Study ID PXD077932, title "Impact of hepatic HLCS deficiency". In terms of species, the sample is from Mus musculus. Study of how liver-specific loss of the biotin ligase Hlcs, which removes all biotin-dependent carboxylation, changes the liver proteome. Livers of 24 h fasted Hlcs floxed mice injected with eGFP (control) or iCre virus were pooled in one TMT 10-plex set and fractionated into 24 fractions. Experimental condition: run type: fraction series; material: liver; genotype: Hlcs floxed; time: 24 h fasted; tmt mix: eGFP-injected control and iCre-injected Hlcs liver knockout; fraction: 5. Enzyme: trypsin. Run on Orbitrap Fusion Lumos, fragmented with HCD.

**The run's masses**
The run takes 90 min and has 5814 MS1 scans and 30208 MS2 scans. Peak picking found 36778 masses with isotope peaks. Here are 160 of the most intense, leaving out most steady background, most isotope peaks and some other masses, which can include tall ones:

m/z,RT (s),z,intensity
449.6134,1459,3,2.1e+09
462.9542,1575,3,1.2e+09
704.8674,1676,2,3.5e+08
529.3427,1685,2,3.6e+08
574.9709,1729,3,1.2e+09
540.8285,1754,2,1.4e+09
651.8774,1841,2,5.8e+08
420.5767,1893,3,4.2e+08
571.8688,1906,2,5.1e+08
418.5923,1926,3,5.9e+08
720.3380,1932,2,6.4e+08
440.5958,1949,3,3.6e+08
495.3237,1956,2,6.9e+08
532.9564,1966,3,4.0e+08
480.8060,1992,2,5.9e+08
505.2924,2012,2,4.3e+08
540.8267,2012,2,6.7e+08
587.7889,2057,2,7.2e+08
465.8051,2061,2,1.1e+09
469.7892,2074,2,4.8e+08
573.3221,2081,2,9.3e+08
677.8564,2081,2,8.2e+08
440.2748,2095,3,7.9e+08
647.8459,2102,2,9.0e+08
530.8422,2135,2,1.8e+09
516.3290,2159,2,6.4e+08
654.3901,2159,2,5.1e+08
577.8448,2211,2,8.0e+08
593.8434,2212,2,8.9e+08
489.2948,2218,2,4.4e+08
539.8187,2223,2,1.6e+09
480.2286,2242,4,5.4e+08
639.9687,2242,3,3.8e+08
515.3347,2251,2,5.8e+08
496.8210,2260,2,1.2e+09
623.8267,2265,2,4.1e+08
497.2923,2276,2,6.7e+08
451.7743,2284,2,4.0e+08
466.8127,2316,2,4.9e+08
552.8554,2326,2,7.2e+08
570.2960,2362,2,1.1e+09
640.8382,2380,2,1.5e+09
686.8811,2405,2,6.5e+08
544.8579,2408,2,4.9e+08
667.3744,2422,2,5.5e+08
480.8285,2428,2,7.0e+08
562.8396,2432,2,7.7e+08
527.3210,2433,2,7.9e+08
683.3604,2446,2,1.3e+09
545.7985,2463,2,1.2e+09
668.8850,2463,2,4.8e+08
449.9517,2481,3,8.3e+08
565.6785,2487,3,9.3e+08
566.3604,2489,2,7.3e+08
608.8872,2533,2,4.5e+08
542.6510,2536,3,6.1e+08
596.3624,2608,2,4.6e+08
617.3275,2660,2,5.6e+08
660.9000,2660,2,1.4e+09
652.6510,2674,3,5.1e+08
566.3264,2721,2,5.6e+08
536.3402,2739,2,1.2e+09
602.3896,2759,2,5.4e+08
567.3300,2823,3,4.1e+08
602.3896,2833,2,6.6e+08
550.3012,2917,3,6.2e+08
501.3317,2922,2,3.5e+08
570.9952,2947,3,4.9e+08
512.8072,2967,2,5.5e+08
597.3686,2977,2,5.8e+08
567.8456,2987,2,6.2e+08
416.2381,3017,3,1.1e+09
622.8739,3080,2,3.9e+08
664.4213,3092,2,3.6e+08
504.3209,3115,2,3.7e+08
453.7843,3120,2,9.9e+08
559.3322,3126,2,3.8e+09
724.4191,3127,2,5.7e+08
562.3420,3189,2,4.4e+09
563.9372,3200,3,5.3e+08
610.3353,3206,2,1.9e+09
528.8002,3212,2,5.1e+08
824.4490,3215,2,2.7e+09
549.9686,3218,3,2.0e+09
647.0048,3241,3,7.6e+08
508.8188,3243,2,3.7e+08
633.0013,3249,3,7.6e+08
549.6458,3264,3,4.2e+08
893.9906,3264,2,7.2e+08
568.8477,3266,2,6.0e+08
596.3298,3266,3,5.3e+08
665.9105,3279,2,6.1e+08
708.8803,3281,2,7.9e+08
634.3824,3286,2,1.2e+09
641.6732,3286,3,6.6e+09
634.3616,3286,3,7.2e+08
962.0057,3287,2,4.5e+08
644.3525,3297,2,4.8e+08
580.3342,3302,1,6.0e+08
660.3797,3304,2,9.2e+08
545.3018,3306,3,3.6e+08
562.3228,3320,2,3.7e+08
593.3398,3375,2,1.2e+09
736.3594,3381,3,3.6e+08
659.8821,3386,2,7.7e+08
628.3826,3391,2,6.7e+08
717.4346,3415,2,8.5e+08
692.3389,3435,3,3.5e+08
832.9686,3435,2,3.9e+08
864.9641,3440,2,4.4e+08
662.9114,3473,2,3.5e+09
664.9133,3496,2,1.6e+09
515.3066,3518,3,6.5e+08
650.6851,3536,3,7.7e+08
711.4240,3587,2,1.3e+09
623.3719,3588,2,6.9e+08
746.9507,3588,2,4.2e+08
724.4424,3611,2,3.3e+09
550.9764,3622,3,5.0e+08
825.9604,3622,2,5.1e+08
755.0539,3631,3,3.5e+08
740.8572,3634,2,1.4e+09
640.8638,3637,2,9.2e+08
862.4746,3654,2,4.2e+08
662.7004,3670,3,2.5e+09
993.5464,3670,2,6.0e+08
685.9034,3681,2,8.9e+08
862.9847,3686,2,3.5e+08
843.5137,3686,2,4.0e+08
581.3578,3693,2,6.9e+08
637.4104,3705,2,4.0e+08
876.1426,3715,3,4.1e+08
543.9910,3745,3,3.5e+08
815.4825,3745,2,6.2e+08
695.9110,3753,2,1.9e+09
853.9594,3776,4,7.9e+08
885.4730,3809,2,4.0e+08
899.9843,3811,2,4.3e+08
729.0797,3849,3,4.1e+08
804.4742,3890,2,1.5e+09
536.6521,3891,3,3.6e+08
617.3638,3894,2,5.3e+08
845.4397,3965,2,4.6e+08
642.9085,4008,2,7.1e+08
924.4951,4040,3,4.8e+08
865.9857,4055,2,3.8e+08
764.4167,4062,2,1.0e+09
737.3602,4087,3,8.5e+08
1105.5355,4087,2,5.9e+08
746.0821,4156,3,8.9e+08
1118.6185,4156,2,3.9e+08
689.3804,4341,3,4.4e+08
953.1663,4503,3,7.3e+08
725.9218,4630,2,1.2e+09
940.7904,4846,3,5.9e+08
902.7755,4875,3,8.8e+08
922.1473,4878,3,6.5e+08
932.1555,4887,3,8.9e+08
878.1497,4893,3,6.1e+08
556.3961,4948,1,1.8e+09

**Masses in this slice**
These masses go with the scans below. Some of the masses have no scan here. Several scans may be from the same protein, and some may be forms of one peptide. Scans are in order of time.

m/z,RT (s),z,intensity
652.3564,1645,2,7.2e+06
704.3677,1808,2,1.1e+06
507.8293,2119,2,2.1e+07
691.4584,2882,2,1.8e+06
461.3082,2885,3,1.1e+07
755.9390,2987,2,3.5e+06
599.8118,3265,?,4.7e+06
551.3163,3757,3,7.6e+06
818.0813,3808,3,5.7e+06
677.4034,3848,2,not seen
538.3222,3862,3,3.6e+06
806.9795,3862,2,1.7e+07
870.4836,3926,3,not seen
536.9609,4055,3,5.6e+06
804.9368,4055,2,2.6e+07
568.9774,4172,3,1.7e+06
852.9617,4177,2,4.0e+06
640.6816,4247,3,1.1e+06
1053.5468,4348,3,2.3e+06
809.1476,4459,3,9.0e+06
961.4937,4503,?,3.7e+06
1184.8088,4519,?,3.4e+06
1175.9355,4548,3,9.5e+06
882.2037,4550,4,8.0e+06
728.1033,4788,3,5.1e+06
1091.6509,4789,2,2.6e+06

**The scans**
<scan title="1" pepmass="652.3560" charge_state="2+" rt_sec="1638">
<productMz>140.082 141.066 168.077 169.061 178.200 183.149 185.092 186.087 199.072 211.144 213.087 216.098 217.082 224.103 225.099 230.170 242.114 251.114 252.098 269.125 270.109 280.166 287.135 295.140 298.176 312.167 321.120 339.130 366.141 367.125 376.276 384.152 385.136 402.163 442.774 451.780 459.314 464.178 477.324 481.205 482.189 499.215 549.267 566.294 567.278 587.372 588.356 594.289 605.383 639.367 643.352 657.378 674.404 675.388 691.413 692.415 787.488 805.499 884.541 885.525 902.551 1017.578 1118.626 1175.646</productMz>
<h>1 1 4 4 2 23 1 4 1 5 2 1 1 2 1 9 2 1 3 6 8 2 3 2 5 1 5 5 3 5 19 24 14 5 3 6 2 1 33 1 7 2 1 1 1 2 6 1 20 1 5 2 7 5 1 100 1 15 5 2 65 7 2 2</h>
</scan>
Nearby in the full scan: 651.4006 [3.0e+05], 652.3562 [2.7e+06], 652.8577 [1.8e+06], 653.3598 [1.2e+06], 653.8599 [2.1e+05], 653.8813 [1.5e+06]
Best candidate: QGTDPISQTK(+229.16) [0.99]
Peak labels: y4 at 692.415, y6 at 902.551, y2 at 477.324, b4-H2O at 384.152, PI-CO internal at 183.149, y3 at 605.383, y1 at 376.276, y5 at 805.499, b4-NH3 at 385.136, tag ion at 230.170, b3-NH3 at 270.109, y4-H2O at 674.404, b5-NH3 at 482.189, y7 at 1017.578, b3-H2O at 269.125, y3-NH3 at 588.356, y6++ at 451.780, y4-NH3 at 675.388, PI internal at 211.144, b4 at 402.163, prec-H2O++ at 643.352, PIS internal at 298.176, y6-H2O at 884.541, b2-H2O at 168.077, b2-NH3 at 169.061, b2 at 186.087, y6-H2O++ at 442.774, b3 at 287.135, y3-H2O at 587.372, y6-NH3 at 885.525, y9 at 1175.646, y8 at 1118.626, DP internal at 213.087, PIS-H2O internal at 280.166, b5 at 499.215, y2-H2O at 459.314, SQ internal at 216.098, TD internal at 217.082, y5-H2O at 787.488, TD-H2O internal at 199.072, b5-H2O at 481.205, b6-H2O at 594.289, DP-CO internal at 185.092

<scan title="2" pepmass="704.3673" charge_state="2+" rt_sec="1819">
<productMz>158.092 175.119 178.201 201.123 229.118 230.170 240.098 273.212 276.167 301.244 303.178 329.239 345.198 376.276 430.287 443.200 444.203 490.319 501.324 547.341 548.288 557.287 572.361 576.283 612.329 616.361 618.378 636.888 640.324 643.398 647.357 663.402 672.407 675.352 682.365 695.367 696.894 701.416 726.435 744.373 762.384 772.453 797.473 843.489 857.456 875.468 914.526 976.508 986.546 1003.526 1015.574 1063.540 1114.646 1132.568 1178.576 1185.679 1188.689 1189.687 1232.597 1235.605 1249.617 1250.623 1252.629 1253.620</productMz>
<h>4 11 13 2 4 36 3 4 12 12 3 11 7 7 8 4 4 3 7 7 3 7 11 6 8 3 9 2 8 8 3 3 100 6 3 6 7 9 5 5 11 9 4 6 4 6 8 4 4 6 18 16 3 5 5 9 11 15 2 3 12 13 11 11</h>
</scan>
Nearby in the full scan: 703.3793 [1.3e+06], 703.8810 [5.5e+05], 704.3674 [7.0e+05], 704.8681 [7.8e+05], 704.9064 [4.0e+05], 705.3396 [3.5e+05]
Best candidate: (+229.16)-DSGSVSLQETR [0.99]
Peak labels: tag ion at 230.170, y10 at 1063.540, y2 at 276.167, b6 at 762.384, y1 at 175.119, b1 at 345.198, b5 at 675.352, b8 at 1003.526, prec-H2O++ at 695.367, b4 at 576.283, b7 at 875.468, b6-H2O at 744.373, b9 at 1132.568, b7-H2O at 857.456, y1-NH3 at 158.092, y9 at 976.508, a4 at 548.288, a5 at 647.357

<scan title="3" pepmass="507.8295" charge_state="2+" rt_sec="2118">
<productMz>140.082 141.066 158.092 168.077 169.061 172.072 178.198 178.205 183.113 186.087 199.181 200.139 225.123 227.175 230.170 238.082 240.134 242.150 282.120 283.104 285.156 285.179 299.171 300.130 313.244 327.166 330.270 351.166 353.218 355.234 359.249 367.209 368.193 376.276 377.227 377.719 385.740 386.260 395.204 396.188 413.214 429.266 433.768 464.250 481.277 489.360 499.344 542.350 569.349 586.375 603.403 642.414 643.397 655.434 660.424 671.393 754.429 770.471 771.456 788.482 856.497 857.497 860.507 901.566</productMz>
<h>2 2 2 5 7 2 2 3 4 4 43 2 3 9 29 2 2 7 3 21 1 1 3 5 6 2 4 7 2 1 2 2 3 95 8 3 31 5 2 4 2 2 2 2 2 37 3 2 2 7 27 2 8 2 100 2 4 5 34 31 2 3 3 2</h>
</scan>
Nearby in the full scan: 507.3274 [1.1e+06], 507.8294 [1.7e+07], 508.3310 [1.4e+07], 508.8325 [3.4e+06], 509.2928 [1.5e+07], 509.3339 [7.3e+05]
Best candidate: LLQGNLK(+229.16) [0.99]
Peak labels: y4 at 660.424, y1 at 376.276, a2 at 199.181, y2 at 489.360, y5-NH3 at 771.456, y5 at 788.482, tag ion at 230.170, y3 at 603.403, b2 at 227.175, y4-NH3 at 643.397, LQ internal at 242.150, y3-NH3 at 586.375, QGN internal at 300.130, QG internal at 186.087, LQG internal at 299.171, y6 at 901.566, QG-CO internal at 158.092, y1-NH3 at 359.249, y4-H2O at 642.414, LQGN internal at 413.214, GN internal at 172.072, b3 at 355.234, GNL internal at 285.156

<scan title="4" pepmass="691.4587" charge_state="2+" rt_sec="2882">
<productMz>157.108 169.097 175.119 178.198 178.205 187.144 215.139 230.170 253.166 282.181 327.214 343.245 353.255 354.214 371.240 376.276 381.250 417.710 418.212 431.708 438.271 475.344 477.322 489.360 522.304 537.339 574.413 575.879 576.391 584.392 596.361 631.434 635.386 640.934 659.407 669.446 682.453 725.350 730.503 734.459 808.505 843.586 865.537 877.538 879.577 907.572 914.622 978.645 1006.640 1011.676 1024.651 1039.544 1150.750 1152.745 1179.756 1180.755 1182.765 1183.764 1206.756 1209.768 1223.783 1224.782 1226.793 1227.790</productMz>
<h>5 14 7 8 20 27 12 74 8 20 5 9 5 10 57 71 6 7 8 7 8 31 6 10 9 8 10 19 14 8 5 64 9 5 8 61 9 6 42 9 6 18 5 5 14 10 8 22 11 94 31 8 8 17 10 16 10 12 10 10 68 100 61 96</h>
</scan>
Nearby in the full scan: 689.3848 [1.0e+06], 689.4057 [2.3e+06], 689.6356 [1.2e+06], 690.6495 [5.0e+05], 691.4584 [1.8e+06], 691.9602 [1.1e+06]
Best candidate: TLRPALVGVVK(+229.16) [0.99]
Peak labels: y8 at 1011.676, tag ion at 230.170, y1 at 376.276, y4 at 631.434, b3 at 371.240, y5 at 730.503, y2 at 475.344, a2 at 187.144, a10 at 978.645, PAL internal at 282.181, y9-NH3++ at 575.879, y6 at 843.586, a9 at 879.577, PA internal at 169.097, b2 at 215.139, b10 at 1006.640, b3-NH3 at 354.214, y3 at 574.413, b9 at 907.572, b7-NH3 at 734.459, a3 at 343.245, b5-NH3 at 522.304, prec-H2O++ at 682.453, b6-NH3 at 635.386, y7 at 914.622, y9++ at 584.392, PALVG internal at 438.271, PALVGV internal at 537.339, y9-NH3 at 1150.750, b8 at 808.505, PALV internal at 381.250, y10++ at 640.934

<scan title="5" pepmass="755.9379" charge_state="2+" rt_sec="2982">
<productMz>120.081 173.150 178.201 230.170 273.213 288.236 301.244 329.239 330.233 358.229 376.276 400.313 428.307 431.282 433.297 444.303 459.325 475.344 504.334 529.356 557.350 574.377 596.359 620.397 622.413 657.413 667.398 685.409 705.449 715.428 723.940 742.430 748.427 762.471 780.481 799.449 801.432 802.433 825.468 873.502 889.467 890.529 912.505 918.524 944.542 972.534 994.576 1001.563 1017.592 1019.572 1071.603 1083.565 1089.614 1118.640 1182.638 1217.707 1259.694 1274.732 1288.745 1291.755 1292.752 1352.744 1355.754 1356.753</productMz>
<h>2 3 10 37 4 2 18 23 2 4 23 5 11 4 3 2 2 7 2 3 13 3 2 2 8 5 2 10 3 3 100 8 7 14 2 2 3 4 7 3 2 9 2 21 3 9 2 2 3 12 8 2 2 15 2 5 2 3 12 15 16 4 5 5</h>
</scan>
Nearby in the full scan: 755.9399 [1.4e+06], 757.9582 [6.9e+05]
Best candidate: (+229.16)-VVEQGM(+15.99)FVK(+229.16) [0.99]
Peak labels: prec-CH4SO++ at 723.940, tag ion at 230.170, b1 at 329.239, y1 at 376.276, a1 at 301.244, y8-CH4SO at 1118.640, y5-CH4SO at 762.471, b3 at 557.350, y7-CH4SO at 1019.572, b2 at 428.307, b4 at 685.409, b7-CH4SO at 972.534, y6-CH4SO at 890.529, b5 at 742.430, y3 at 622.413, b8-CH4SO at 1071.603, y2 at 475.344, b6-CH4SO at 825.468, a2 at 400.313, a4 at 657.413, a3 at 529.356, y4-CH4SO at 705.449, b6 at 889.467, y8 at 1182.638, b4-H2O at 667.398, y7 at 1083.565, imm. F at 120.081

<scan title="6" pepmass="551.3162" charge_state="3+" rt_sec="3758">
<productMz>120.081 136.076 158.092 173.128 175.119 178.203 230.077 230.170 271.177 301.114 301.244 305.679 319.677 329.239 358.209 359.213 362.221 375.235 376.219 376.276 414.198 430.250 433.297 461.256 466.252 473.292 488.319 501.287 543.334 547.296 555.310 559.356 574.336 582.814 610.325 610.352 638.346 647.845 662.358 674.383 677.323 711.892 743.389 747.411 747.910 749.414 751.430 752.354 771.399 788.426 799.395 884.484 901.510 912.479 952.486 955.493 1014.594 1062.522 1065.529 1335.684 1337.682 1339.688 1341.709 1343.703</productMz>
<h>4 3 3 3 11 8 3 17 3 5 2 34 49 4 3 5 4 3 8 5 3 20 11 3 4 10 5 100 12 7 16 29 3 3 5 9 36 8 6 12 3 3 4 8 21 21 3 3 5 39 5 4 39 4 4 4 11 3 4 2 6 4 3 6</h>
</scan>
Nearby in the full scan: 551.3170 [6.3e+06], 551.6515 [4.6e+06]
Best candidate: (+229.16)-EAAHLLNDALSIR [0.99]
Peak labels: b3 at 501.287, b4++ at 319.677, y7 at 788.426, y8 at 901.510, b4 at 638.346, y5 at 559.356, b2 at 430.250, tag ion at 230.170, y6 at 674.383, y9 at 1014.594, y1 at 175.119, a3 at 473.292, a4 at 610.352, b5++ at 376.219, b8++ at 547.296, y4 at 488.319, b1 at 359.213, y7-NH3 at 771.399, NDA internal at 301.114, y8-NH3 at 884.484, y3-NH3 at 358.209, b5 at 751.430, y3 at 375.235, ND internal at 230.077, b9++ at 582.814, y2-NH3 at 271.177, LNDA internal at 414.198, y1-NH3 at 158.092

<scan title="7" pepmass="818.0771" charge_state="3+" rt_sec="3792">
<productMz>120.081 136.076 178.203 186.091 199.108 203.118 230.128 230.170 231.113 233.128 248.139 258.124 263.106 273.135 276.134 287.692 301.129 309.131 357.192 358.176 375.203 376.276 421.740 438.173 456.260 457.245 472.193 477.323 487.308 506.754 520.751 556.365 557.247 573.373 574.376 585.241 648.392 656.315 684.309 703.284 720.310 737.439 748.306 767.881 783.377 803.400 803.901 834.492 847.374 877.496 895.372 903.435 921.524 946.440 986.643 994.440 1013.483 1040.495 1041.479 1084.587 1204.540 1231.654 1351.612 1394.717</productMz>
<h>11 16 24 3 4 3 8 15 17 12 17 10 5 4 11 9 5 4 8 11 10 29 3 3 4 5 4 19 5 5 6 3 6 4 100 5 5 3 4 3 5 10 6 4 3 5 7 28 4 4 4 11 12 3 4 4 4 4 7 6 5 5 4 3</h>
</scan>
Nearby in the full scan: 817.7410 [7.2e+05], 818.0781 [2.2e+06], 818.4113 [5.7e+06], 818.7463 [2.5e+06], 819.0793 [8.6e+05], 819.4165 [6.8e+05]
Best candidate: QFVVFEGNHYFYSPYPTK(+229.16) [0.99]
Peak labels: y3 at 574.376, y1 at 376.276, y5 at 834.492, y2 at 477.323, a2 at 248.139, imm. Y at 136.076, tag ion at 230.170, y6 at 921.524, b8-H2O at 903.435, imm. F at 120.081, b2 at 276.134, b3-NH3 at 358.176, y4 at 737.439, b2-H2O at 258.124, b3 at 375.203, y3++ at 287.692, b3-H2O at 357.192, b9-NH3 at 1041.479, b9-H2O++ at 520.751, y7 at 1084.587, y8 at 1231.654, b10-NH3 at 1204.540, HY internal at 301.129, b4-NH3 at 457.245, b9-H2O at 1040.495, GNHY internal at 472.193, b4-H2O at 456.260, HY-CO internal at 273.135, b11-NH3 at 1351.612, GNH internal at 309.131, PT internal at 199.108, y3-H2O at 556.365, EGNH internal at 438.173, y9 at 1394.717

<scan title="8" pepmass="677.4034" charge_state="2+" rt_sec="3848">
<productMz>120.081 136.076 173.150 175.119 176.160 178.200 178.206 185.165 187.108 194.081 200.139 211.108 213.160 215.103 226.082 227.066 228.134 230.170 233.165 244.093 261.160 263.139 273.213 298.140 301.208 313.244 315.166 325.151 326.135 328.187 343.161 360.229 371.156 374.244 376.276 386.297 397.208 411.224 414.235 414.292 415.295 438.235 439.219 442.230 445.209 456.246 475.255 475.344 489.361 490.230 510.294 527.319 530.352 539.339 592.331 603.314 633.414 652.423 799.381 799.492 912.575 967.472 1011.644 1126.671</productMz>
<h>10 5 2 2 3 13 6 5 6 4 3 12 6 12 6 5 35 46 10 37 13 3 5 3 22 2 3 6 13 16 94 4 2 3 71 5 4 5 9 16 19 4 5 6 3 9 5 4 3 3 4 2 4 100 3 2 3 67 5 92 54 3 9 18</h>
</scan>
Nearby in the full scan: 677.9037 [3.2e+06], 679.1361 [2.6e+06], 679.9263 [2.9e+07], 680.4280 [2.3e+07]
Best candidate: VQDVLFLYK(+229.16) [0.99]
Peak labels: y2 at 539.339, b3 at 343.161, y4 at 799.492, y1 at 376.276, y3 at 652.423, y5 at 912.575, tag ion at 230.170, QD internal at 244.093, b2 at 228.134, y7 at 1126.671, DVL internal at 328.187, b3-NH3 at 326.135, LF internal at 261.160, DV internal at 215.103, b2-NH3 at 211.108, LF-CO internal at 233.165, imm. F at 120.081, a4 at 414.235, y6 at 1011.644, QDVL internal at 456.246, b4 at 442.230, DV-CO internal at 187.108, VL internal at 213.160, b3-H2O at 325.151, VL-CO internal at 185.165, DVLF internal at 475.255, imm. Y at 136.076, VLF internal at 360.229, a3 at 315.166, a2 at 200.139, LFL internal at 374.244

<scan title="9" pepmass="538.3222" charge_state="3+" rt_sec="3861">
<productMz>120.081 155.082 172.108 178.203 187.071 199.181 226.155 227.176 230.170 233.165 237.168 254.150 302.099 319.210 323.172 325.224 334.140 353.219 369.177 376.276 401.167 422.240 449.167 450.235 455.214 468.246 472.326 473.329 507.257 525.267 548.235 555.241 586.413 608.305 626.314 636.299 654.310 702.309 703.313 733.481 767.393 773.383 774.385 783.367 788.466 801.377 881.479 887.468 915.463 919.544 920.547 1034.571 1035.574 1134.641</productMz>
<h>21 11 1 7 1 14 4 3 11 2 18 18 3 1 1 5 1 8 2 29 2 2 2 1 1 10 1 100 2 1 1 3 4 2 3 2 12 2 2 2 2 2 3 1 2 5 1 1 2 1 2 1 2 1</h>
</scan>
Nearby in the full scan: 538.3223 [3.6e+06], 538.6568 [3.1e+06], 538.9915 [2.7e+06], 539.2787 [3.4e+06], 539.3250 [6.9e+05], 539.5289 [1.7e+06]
Best candidate: IIPGVVDGEFLPK(+229.16) [0.99]
Peak labels: y2 at 473.329, y1 at 376.276, imm. F at 120.081, y2++ at 237.168, PGV internal at 254.150, a2 at 199.181, PG internal at 155.082, tag ion at 230.170, PGVVD internal at 468.246, PGVV internal at 353.219, y3 at 586.413, DGE internal at 302.099, b2 at 227.176, DGEF internal at 449.167, y4 at 733.481, VDGE internal at 401.167, PGVVDG internal at 525.267, GEF internal at 334.140, y7 at 1034.571, y6 at 919.544, GE internal at 187.071

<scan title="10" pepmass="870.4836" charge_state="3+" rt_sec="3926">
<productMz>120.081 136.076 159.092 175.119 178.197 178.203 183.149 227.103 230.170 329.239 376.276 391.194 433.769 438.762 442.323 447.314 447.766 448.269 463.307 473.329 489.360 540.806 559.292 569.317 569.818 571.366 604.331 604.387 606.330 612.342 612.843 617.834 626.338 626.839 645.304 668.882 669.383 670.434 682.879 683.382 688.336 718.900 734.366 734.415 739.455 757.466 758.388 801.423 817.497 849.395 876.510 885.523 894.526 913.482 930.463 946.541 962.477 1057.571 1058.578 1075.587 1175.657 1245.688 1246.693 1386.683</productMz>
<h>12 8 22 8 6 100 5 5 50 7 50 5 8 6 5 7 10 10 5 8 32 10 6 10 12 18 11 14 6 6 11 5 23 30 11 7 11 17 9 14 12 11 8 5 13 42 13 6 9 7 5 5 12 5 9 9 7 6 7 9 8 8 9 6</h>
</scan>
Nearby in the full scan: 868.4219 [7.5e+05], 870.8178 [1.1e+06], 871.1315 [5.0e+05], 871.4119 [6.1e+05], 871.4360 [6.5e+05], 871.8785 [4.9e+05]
Best candidate: (+229.16)-VIEVSHWGNIAVEENVDLK(+229.16) [0.99]
Peak labels: tag ion at 230.170, y1 at 376.276, b5 at 757.466, y2 at 489.360, b9++ isotope at 626.839, b9++ at 626.338, imm. W at 159.092, b3 at 571.366, b4 at 670.434, y3 at 604.387, b10++ isotope at 683.382, b5-H2O at 739.455, b8++ isotope at 569.818, b6 at 894.526, b6++ isotope at 448.269, b6++ at 447.766, b8++ at 569.317, b7++ at 540.806, y7 at 1075.587, y5 at 817.497, y6 at 946.541, b10++ at 682.879, y9 isotope at 1246.693, y9 at 1245.688, y7-H2O isotope at 1058.578, b1 at 329.239, y7-H2O at 1057.571, b6-H2O++ at 438.762, b2 at 442.323, b6-H2O at 876.510

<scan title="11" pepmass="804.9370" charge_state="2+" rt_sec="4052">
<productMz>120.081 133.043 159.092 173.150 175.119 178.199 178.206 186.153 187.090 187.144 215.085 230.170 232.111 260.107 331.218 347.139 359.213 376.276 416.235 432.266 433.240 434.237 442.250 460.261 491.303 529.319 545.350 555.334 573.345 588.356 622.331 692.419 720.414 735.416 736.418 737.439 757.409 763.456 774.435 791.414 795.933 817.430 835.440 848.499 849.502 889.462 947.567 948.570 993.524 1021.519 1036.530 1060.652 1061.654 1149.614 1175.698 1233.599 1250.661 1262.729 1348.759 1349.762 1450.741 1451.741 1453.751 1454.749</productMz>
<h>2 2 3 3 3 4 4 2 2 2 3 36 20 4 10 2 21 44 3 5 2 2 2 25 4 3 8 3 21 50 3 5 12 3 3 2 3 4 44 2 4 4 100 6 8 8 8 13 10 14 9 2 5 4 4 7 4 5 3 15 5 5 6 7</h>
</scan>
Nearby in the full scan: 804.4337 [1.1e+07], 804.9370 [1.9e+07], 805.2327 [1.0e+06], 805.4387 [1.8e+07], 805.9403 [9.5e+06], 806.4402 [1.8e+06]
Best candidate: (+229.16)-ETLFDWPDK(+229.16) [0.99]
Peak labels: b5 at 835.440, y3 at 588.356, y1 at 376.276, y4 at 774.435, tag ion at 230.170, b2 at 460.261, b3 at 573.345, b1 at 359.213, b6 at 1021.519, b4 at 720.414, a1 at 331.218, a6 at 993.524, y6 at 1036.530, a3 at 545.350, y5 at 889.462, b8 at 1233.599, a2 at 432.266, a4 at 692.419, y2 at 491.303, y8 at 1250.661, y7 at 1149.614, b5-H2O at 817.430, prec-H2O++ at 795.933, b3-H2O at 555.334, y4-NH3 at 757.409, imm. W at 159.092, b2-H2O at 442.250, imm. F at 120.081

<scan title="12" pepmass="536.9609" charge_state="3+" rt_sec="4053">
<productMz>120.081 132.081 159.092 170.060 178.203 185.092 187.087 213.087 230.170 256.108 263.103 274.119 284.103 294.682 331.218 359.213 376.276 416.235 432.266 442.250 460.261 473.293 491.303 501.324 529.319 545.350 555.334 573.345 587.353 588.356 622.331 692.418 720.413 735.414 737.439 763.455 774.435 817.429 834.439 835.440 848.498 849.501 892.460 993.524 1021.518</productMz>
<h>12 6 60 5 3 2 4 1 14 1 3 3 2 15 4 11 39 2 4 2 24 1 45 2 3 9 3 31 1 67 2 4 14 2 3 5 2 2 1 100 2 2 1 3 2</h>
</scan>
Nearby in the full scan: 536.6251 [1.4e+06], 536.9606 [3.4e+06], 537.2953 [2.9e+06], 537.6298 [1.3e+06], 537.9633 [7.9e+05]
Same neutral mass as scan 11, in a different charge state and at about the same time. Recurring here: scan 11's b3, b4, b5, b6, y1, y2, y3 and y4.
Best candidate: (+229.16)-ETLFDWPDK(+229.16) [0.99]
Peak labels: b5 at 835.440, y3 at 588.356, imm. W at 159.092, y2 at 491.303, y1 at 376.276, b3 at 573.345, b2 at 460.261, y3++ at 294.682, tag ion at 230.170, b4 at 720.413, imm. F at 120.081, b1 at 359.213, a3 at 545.350, a4 at 692.418, a2 at 432.266, a1 at 331.218, a6 at 993.524, b3-H2O at 555.334, FD internal at 263.103, y4 at 774.435, b2-H2O at 442.250, b6 at 1021.518, b5-H2O at 817.429, PD-CO internal at 185.092, PD internal at 213.087, y2-H2O at 473.293

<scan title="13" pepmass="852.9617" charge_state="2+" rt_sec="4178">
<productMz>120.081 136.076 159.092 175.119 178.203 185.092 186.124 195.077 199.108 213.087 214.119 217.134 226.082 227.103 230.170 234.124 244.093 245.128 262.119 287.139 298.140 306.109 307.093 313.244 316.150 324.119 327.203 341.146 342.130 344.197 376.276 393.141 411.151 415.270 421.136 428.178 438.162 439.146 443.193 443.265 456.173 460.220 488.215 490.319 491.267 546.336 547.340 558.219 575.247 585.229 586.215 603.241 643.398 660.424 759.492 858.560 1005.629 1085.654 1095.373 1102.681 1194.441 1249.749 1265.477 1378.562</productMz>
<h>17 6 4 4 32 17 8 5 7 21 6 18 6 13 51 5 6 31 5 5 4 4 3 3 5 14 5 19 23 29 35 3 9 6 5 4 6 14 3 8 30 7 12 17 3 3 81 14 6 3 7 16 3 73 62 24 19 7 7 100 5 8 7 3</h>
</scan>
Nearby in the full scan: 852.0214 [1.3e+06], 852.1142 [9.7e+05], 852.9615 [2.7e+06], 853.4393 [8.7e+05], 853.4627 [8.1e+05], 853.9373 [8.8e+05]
Best candidate: DPENFPFVVLGNK(+229.16) [0.99]
Peak labels: y8 at 1102.681, y3 at 547.340, y4 at 660.424, y5 at 759.492, tag ion at 230.170, y1 at 376.276, FP internal at 245.128, b4 at 456.173, PFV internal at 344.197, y6 at 858.560, b3 at 342.130, b2 at 213.087, y7 at 1005.629, PEN internal at 341.146, FP-CO internal at 217.134, imm. F at 120.081, a2 at 185.092, y2 at 490.319, b5 at 603.241, b4-NH3 at 439.146, b3-H2O at 324.119, PE internal at 227.103, PENF internal at 488.215, y9 at 1249.749, PFVV internal at 443.265, b5-NH3 at 586.215, y8-NH3 at 1085.654, PE-CO internal at 199.108, EN-H2O internal at 226.082, EN internal at 244.093, a5 at 575.247, b4-H2O at 438.162, NF-CO internal at 234.124, NF internal at 262.119, b2-H2O at 195.077, a4 at 428.178, FPFV internal at 491.267, b5-H2O at 585.229, y4-NH3 at 643.398

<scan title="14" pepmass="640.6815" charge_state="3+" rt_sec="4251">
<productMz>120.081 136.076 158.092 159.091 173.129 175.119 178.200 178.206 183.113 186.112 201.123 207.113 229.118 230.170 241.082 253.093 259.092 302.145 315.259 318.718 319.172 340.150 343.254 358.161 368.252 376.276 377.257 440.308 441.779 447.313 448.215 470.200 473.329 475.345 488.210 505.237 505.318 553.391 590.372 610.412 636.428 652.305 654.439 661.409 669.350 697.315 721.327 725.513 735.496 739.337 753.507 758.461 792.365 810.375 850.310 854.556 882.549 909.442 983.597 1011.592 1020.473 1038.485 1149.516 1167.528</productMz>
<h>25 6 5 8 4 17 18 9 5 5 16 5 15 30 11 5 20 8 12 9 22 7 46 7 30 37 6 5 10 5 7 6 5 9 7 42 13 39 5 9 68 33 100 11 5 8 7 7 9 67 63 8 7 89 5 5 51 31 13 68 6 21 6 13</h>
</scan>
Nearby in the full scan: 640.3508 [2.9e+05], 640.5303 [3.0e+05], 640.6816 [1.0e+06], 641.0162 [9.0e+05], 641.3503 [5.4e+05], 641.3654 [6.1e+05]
Best candidate: (+229.16)-LPLTVEEVASFGEGSR [0.99]
Peak labels: b4 at 654.439, y8 at 810.375, b4-H2O at 636.428, b7 at 1011.592, y7 at 739.337, b5 at 753.507, b6 at 882.549, b1 at 343.254, y5 at 505.237, b3 at 553.391, y6 at 652.305, y9 at 909.442, tag ion at 230.170, imm. F at 120.081, y3 at 319.172, y10 at 1038.485, EE internal at 259.092, y1 at 175.119, TV internal at 201.123, VE internal at 229.118, a7 at 983.597, y11 at 1167.528, a1 at 315.259, EE-H2O internal at 241.082, b5-H2O at 735.496, y3-NH3 at 302.145, VEE-H2O internal at 340.150, y8-H2O at 792.365, a5 at 725.513, y5-NH3 at 488.210, y7-H2O at 721.327, y4 at 448.215, VEE internal at 358.161, y10-H2O at 1020.473, y11-H2O at 1149.516, y1-NH3 at 158.092, TV-H2O internal at 183.113, a6 at 854.556, b2 at 440.308, PLTVEE internal at 669.350, TV-CO internal at 173.129

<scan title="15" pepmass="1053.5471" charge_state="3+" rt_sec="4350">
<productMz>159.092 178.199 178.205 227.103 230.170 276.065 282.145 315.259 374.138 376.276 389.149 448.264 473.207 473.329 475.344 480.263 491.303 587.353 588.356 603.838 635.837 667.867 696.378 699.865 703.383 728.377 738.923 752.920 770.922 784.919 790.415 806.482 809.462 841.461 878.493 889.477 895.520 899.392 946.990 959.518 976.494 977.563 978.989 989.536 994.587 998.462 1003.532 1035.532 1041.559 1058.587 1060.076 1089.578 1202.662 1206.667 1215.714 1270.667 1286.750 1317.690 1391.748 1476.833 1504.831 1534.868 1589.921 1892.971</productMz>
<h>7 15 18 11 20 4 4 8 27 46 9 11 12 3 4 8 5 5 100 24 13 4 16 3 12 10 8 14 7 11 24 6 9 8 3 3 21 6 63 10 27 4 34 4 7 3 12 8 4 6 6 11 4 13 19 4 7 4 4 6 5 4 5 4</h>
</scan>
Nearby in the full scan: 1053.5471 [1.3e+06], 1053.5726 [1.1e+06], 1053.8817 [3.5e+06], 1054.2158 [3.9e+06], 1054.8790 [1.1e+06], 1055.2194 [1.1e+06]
Best candidate: (+229.16)-IM(+15.99)RPTDVPDQGLLC(+57.02)DLLWSDPDK(+229.16) [0.99]
Peak labels: y3 at 588.356, y1 at 376.276, b15++ at 978.989, y6 at 976.494, y5 at 790.415, b6-CH4SO at 895.520, tag ion at 230.170, b9++ at 635.837, b9-CH4SO at 1206.667, y4 at 703.383, b12++ at 784.919, y7 at 1089.578, b11++ at 728.377, b6 at 959.518, LC(+57.02)D internal at 389.149, b16++ at 1035.532, b13++ at 841.461, b6++ at 480.263, a1 at 315.259, b7-CH4SO at 994.587, imm. W at 159.092, b7 at 1058.587, b12-CH4SO at 1504.831, y2 at 491.303, b7-NH3 at 1041.559, b9 at 1270.667, y8 at 1202.662, C(+57.02)D internal at 276.065, b11-CH4SO at 1391.748, b15-CH4SO at 1892.971, y9 at 1317.690, b10++ at 699.865

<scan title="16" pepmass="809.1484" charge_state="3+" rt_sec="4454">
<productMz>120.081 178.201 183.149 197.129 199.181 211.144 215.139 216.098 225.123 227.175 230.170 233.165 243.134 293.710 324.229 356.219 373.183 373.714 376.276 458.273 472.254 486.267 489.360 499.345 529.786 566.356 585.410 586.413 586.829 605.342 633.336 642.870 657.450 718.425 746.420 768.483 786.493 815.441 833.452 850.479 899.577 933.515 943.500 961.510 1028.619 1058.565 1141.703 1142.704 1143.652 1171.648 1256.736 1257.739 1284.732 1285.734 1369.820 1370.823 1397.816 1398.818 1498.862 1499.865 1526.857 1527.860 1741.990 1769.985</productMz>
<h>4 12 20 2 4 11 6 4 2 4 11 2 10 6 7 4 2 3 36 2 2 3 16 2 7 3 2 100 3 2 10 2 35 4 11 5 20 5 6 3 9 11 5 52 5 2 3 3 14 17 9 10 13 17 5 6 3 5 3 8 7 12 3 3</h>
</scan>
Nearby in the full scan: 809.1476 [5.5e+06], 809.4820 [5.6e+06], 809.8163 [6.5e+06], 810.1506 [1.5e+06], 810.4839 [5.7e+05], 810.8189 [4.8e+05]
Best candidate: SREIFLSQPILLELEAPLK(+229.16) [0.99]
Peak labels: y3 at 586.413, b8 at 961.510, y1 at 376.276, y4 at 657.450, y5 at 786.493, PI-CO internal at 183.149, b10 at 1171.648, b11 isotope at 1285.734, y2 at 489.360, a10 at 1143.652, b11 at 1284.732, b13 isotope at 1527.860, a8 at 933.515, b6 at 746.420, tag ion at 230.170, PI internal at 211.144, EI internal at 243.134, a11 isotope at 1257.739, b5 at 633.336, y6 at 899.577, a11 at 1256.736, PIL internal at 324.229, b13 at 1526.857, b9++ at 529.786, b7 at 833.452, y3++ at 293.710, a12 isotope at 1370.823, EI-CO internal at 215.139, y7 at 1028.619, b7-H2O at 815.441, y5-H2O at 768.483, a12 at 1369.820, b8-H2O at 943.500, IL internal at 227.175, imm. F at 120.081, IL-CO internal at 199.181, a6 at 718.425, LLE internal at 356.219, SQ internal at 216.098, b4 at 486.267, a13 at 1498.862, y8 isotope at 1142.704, y8 at 1141.703, b6++ at 373.714, PILLE internal at 566.356, b12 at 1397.816, a5 at 605.342, b8-H2O++ at 472.254, EI-H2O internal at 225.123, a4 at 458.273, b9 at 1058.565, b3 at 373.183, b11++ at 642.870

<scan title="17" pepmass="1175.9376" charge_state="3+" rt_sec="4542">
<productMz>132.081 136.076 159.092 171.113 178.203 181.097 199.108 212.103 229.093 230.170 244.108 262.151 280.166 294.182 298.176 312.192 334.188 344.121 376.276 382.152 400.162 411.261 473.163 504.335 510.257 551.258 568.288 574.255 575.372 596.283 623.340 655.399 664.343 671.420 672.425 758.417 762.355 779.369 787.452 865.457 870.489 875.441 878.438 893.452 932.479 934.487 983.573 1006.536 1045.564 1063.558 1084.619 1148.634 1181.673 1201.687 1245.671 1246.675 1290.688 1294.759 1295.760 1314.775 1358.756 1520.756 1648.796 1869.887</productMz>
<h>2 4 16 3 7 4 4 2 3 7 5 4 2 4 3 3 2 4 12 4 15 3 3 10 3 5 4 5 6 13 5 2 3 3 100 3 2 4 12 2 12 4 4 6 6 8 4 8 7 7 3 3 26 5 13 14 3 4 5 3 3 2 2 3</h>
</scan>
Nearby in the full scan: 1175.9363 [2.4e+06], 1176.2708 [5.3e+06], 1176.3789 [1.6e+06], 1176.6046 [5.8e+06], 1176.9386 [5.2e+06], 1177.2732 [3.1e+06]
Best candidate: DFHPVPSIIGINNDEYGWILPTIM(+15.99)DPAQK(+229.16) [0.99]
Peak labels: y4 at 672.425, y9-CH4SO at 1181.673, imm. W at 159.092, b3 at 400.162, y9 isotope at 1246.675, y9 at 1245.671, b5 at 596.283, y5 at 787.452, y1 at 376.276, y6-CH4SO at 870.489, y2 at 504.335, b9 at 1006.536, y6 at 934.487, tag ion at 230.170, b10 at 1063.558, y3 at 575.372, b8 at 893.452, y9++ at 623.340, PTIM(+15.99)D internal at 574.255, y10-CH4SO isotope at 1295.760, GW internal at 244.108, b3-H2O at 382.152, y10-CH4SO at 1294.759, a5 at 568.288, PT internal at 199.108, NND internal at 344.121, imm. Y at 136.076, PT-H2O internal at 181.097, PVP internal at 294.182, y7-CH4SO at 983.573, b8-H2O at 875.441, PSI internal at 298.176, LPT internal at 312.192, y10 at 1358.756, NN internal at 229.093, y8-CH4SO at 1084.619, b12 at 1290.688, NNDE internal at 473.163, IG internal at 171.113, PSII internal at 411.261, b7-H2O at 762.355, b15 at 1648.796, PSI-H2O internal at 280.166, HPV internal at 334.188, y4-NH3 at 655.399, a8 at 865.457

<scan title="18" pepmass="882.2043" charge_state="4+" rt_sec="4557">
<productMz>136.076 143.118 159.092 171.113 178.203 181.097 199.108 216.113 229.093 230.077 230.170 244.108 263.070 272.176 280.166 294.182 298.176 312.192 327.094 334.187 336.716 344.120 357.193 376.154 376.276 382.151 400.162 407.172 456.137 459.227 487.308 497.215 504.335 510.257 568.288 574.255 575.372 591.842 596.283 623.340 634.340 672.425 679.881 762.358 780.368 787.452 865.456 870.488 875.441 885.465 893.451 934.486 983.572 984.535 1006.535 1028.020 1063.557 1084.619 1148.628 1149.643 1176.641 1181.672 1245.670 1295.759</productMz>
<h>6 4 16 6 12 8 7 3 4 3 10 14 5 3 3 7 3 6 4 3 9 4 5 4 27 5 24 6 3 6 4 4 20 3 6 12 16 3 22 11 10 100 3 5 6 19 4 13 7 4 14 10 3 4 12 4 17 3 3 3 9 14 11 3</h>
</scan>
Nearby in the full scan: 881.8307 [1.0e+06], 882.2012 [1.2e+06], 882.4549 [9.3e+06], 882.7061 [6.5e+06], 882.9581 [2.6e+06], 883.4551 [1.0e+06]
Same neutral mass as scan 17, in a different charge state and at about the same time. The peaks in common include scan 17's y1, y2, y3, y4, y5, y6, y9 and y9++.
Best candidate: DFHPVPSIIGINNDEYGWILPTIM(+15.99)DPAQK(+229.16) [0.99]
Peak labels: y4 at 672.425, y1 at 376.276, b3 at 400.162, b5 at 596.283, y2 at 504.335, y5 at 787.452, b10 at 1063.557, imm. W at 159.092, y3 at 575.372, b8 at 893.451, y9-CH4SO at 1181.672, GW internal at 244.108, y6-CH4SO at 870.488, b9 at 1006.535, PTIM(+15.99)D internal at 574.255, y9 at 1245.670, y9++ at 623.340, tag ion at 230.170, y6 at 934.486, b11 at 1176.641, y4++ at 336.716, PT-H2O internal at 181.097, b8-H2O at 875.441, PVP internal at 294.182, PT internal at 199.108, imm. Y at 136.076, PTIM(+15.99) internal at 459.227, b7 at 780.368, YGW internal at 407.172, LPT internal at 312.192, IG internal at 171.113, a5 at 568.288, b3-H2O at 382.151, GWI internal at 357.193, b7-H2O at 762.358, M(+15.99)D internal at 263.070, NND internal at 344.120, IM(+15.99)D internal at 376.154, b4 at 497.215, IG-CO internal at 143.118, a8 at 865.456, NN internal at 229.093, y2-NH3 at 487.308, PSI internal at 298.176, PSI-H2O internal at 280.166, y7-CH4SO at 983.572, y8 at 1148.628, GW-CO internal at 216.113, y8-CH4SO at 1084.619, ND internal at 230.077, y10++ at 679.881, HPV internal at 334.187

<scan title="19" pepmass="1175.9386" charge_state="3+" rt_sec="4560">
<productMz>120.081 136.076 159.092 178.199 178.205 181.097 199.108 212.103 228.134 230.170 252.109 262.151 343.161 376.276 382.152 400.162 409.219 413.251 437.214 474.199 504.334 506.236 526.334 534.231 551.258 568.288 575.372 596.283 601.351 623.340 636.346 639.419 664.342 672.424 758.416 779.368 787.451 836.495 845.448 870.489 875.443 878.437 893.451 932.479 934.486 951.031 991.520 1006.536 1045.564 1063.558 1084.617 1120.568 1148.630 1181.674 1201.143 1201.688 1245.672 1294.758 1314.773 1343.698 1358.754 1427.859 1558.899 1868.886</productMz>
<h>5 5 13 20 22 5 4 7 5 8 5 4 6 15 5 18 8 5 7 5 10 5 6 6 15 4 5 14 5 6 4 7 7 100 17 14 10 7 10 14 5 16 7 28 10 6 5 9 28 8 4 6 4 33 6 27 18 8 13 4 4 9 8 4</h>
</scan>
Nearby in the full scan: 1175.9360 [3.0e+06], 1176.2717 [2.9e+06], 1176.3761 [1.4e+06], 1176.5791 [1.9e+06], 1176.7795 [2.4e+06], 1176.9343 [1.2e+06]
The same precursor as scan 17 and at about the same time. Recurring here: scan 17's y2, y3, y4, y5, y6, y9, y9++ and y10.
Best candidate: DFHPVPSIIGINNDEYGWILPTIM(+15.99)DPAQK(+229.16) [0.99]
Peak labels: y4 at 672.424, y9-CH4SO at 1181.674, y9 at 1245.672, b3 at 400.162, y1 at 376.276, b5 at 596.283, y6-CH4SO at 870.489, imm. W at 159.092, y5 at 787.451, y2 at 504.334, y6 at 934.486, b9 at 1006.536, tag ion at 230.170, b10 at 1063.558, y10-CH4SO at 1294.758, b8 at 893.451, y9++ at 623.340, imm. F at 120.081, imm. Y at 136.076, b3-H2O at 382.152, y3 at 575.372, PT-H2O internal at 181.097, IN internal at 228.134, b8-H2O at 875.443, PT internal at 199.108, b17 at 1868.886, a5 at 568.288, y8-CH4SO at 1084.617, y10 at 1358.754

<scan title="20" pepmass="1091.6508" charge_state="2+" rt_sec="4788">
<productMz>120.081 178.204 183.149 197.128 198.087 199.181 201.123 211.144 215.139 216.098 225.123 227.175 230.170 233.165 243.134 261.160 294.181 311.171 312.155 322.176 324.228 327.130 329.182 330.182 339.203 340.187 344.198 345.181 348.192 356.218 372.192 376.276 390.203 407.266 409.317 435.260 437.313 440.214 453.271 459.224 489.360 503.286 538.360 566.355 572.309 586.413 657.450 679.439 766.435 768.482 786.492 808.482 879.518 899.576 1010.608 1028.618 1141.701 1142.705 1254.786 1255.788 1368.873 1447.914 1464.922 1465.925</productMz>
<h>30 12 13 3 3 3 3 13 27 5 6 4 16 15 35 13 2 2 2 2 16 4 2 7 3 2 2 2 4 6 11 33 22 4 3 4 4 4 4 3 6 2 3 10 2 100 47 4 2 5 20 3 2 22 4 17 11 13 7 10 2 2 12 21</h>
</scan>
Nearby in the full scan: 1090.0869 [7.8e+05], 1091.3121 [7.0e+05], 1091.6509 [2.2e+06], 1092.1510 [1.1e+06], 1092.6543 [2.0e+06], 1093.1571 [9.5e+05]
Relative to scan 16, the neutral mass is about 243.14 Da lighter. Shared peaks include that scan's y1, y2, y3, y4, y5, y6, y7 and y8. Moved by the same mass: scan 16's b4 to 243.134 (b2 here), b5 to 390.203 (b3 here), b6 to 503.286 (b4 here).
Best candidate: EIFLSQPILLELEAPLK(+229.16) [0.99]
Peak labels: y3 at 586.413, y4 at 657.450, b2 at 243.134, y1 at 376.276, imm. F at 120.081, a2 at 215.139, b3 at 390.203, y6 at 899.576, y5 at 786.492, y7 at 1028.618, tag ion at 230.170, PIL internal at 324.228, IF-CO internal at 233.165, y8 isotope at 1142.705, IF internal at 261.160, PI internal at 211.144, PI-CO internal at 183.149, y11 at 1464.922, y8 at 1141.701, b3-H2O at 372.192, PILLE internal at 566.355, y9 isotope at 1255.788, FLS-H2O internal at 330.182, y9 at 1254.786, y2 at 489.360, LLE internal at 356.218, b2-H2O at 225.123, SQ internal at 216.098, y5-H2O at 768.482, IL internal at 227.175, PILLEL internal at 679.439, PILL internal at 437.313, y7-H2O at 1010.608, FLS internal at 348.192, SQ-H2O internal at 198.087, LS internal at 201.123, IL-CO internal at 199.181, QPI internal at 339.203, b4 at 503.286, b5-H2O at 572.309, LSQ internal at 329.182, LSQ-H2O internal at 311.171

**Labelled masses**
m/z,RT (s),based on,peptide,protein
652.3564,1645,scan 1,QGTDPISQTK(+229.16),Klc4
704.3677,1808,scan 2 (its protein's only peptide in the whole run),(+229.16)-DSGSVSLQETR,Slk (rests on one peptide)
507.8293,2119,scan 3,LLQGNLK(+229.16),Cdo1
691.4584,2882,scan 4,TLRPALVGVVK(+229.16),Grpel1
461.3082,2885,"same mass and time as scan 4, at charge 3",TLRPALVGVVK(+229.16),Grpel1
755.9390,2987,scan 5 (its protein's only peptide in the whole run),(+229.16)-VVEQGM(+15.99)FVK(+229.16),Usp15 (rests on one peptide)
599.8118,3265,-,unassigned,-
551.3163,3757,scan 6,(+229.16)-EAAHLLNDALSIR,Klc4
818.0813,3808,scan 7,QFVVFEGNHYFYSPYPTK(+229.16),Rpn1
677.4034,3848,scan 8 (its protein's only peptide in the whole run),VQDVLFLYK(+229.16),Fam234a (rests on one peptide)
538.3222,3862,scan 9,IIPGVVDGEFLPK(+229.16),Ces2e
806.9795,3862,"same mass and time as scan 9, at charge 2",IIPGVVDGEFLPK(+229.16),Ces2e
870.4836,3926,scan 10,(+229.16)-VIEVSHWGNIAVEENVDLK(+229.16),Rpn1
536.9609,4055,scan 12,(+229.16)-ETLFDWPDK(+229.16),Cdo1
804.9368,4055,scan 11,(+229.16)-ETLFDWPDK(+229.16),Cdo1
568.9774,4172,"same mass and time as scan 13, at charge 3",DPENFPFVVLGNK(+229.16),Rab7a
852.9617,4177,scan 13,DPENFPFVVLGNK(+229.16),Rab7a
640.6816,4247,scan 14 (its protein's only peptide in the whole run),(+229.16)-LPLTVEEVASFGEGSR,Fyco1 (rests on one peptide)
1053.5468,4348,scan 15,(+229.16)-IM(+15.99)RPTDVPDQGLLC(+57.02)DLLWSDPDK(+229.16),Ppp1ca (or a close relative)
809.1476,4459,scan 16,SREIFLSQPILLELEAPLK(+229.16),Ppp1ca (or a close relative)
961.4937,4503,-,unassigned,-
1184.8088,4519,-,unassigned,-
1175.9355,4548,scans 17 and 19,DFHPVPSIIGINNDEYGWILPTIM(+15.99)DPAQK(+229.16),Ces2e
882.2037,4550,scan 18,DFHPVPSIIGINNDEYGWILPTIM(+15.99)DPAQK(+229.16),Ces2e
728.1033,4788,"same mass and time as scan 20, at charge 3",EIFLSQPILLELEAPLK(+229.16),Ppp1ca (or a close relative)
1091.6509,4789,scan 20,EIFLSQPILLELEAPLK(+229.16),Ppp1ca (or a close relative)

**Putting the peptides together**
- Scans 1 and 6: 2 peptides of Kinesin light chain 4 (Klc4, Q9DBS5). These scans cover residues 271-283 and 496-505 of its 619 residues.
- Scans 3, 11 and 12: 2 peptides of Cysteine dioxygenase type 1 (Cdo1, P60334). These scans cover residues 97-112 of its 200 residues.
- Scans 7 and 10: 2 peptides of Dolichyl-diphosphooligosaccharide--protein glycosyltransferase subunit 1 (Rpn1, Q91YQ5). These scans cover residues 153-170 and 234-252 of its 608 residues.
- Scans 9, 17, 18 and 19: 2 peptides of Pyrethroid hydrolase Ces2e (Ces2e, Q8BK48). These scans cover residues 309-321 and 331-359 of its 559 residues.
- Scans 15, 16 and 20: 3 peptides of Serine/threonine-protein phosphatase PP1-alpha catalytic subunit (Ppp1ca, P62137). These scans cover residues 42-60 and 189-211 of its 330 residues. Each could also come from a close relative.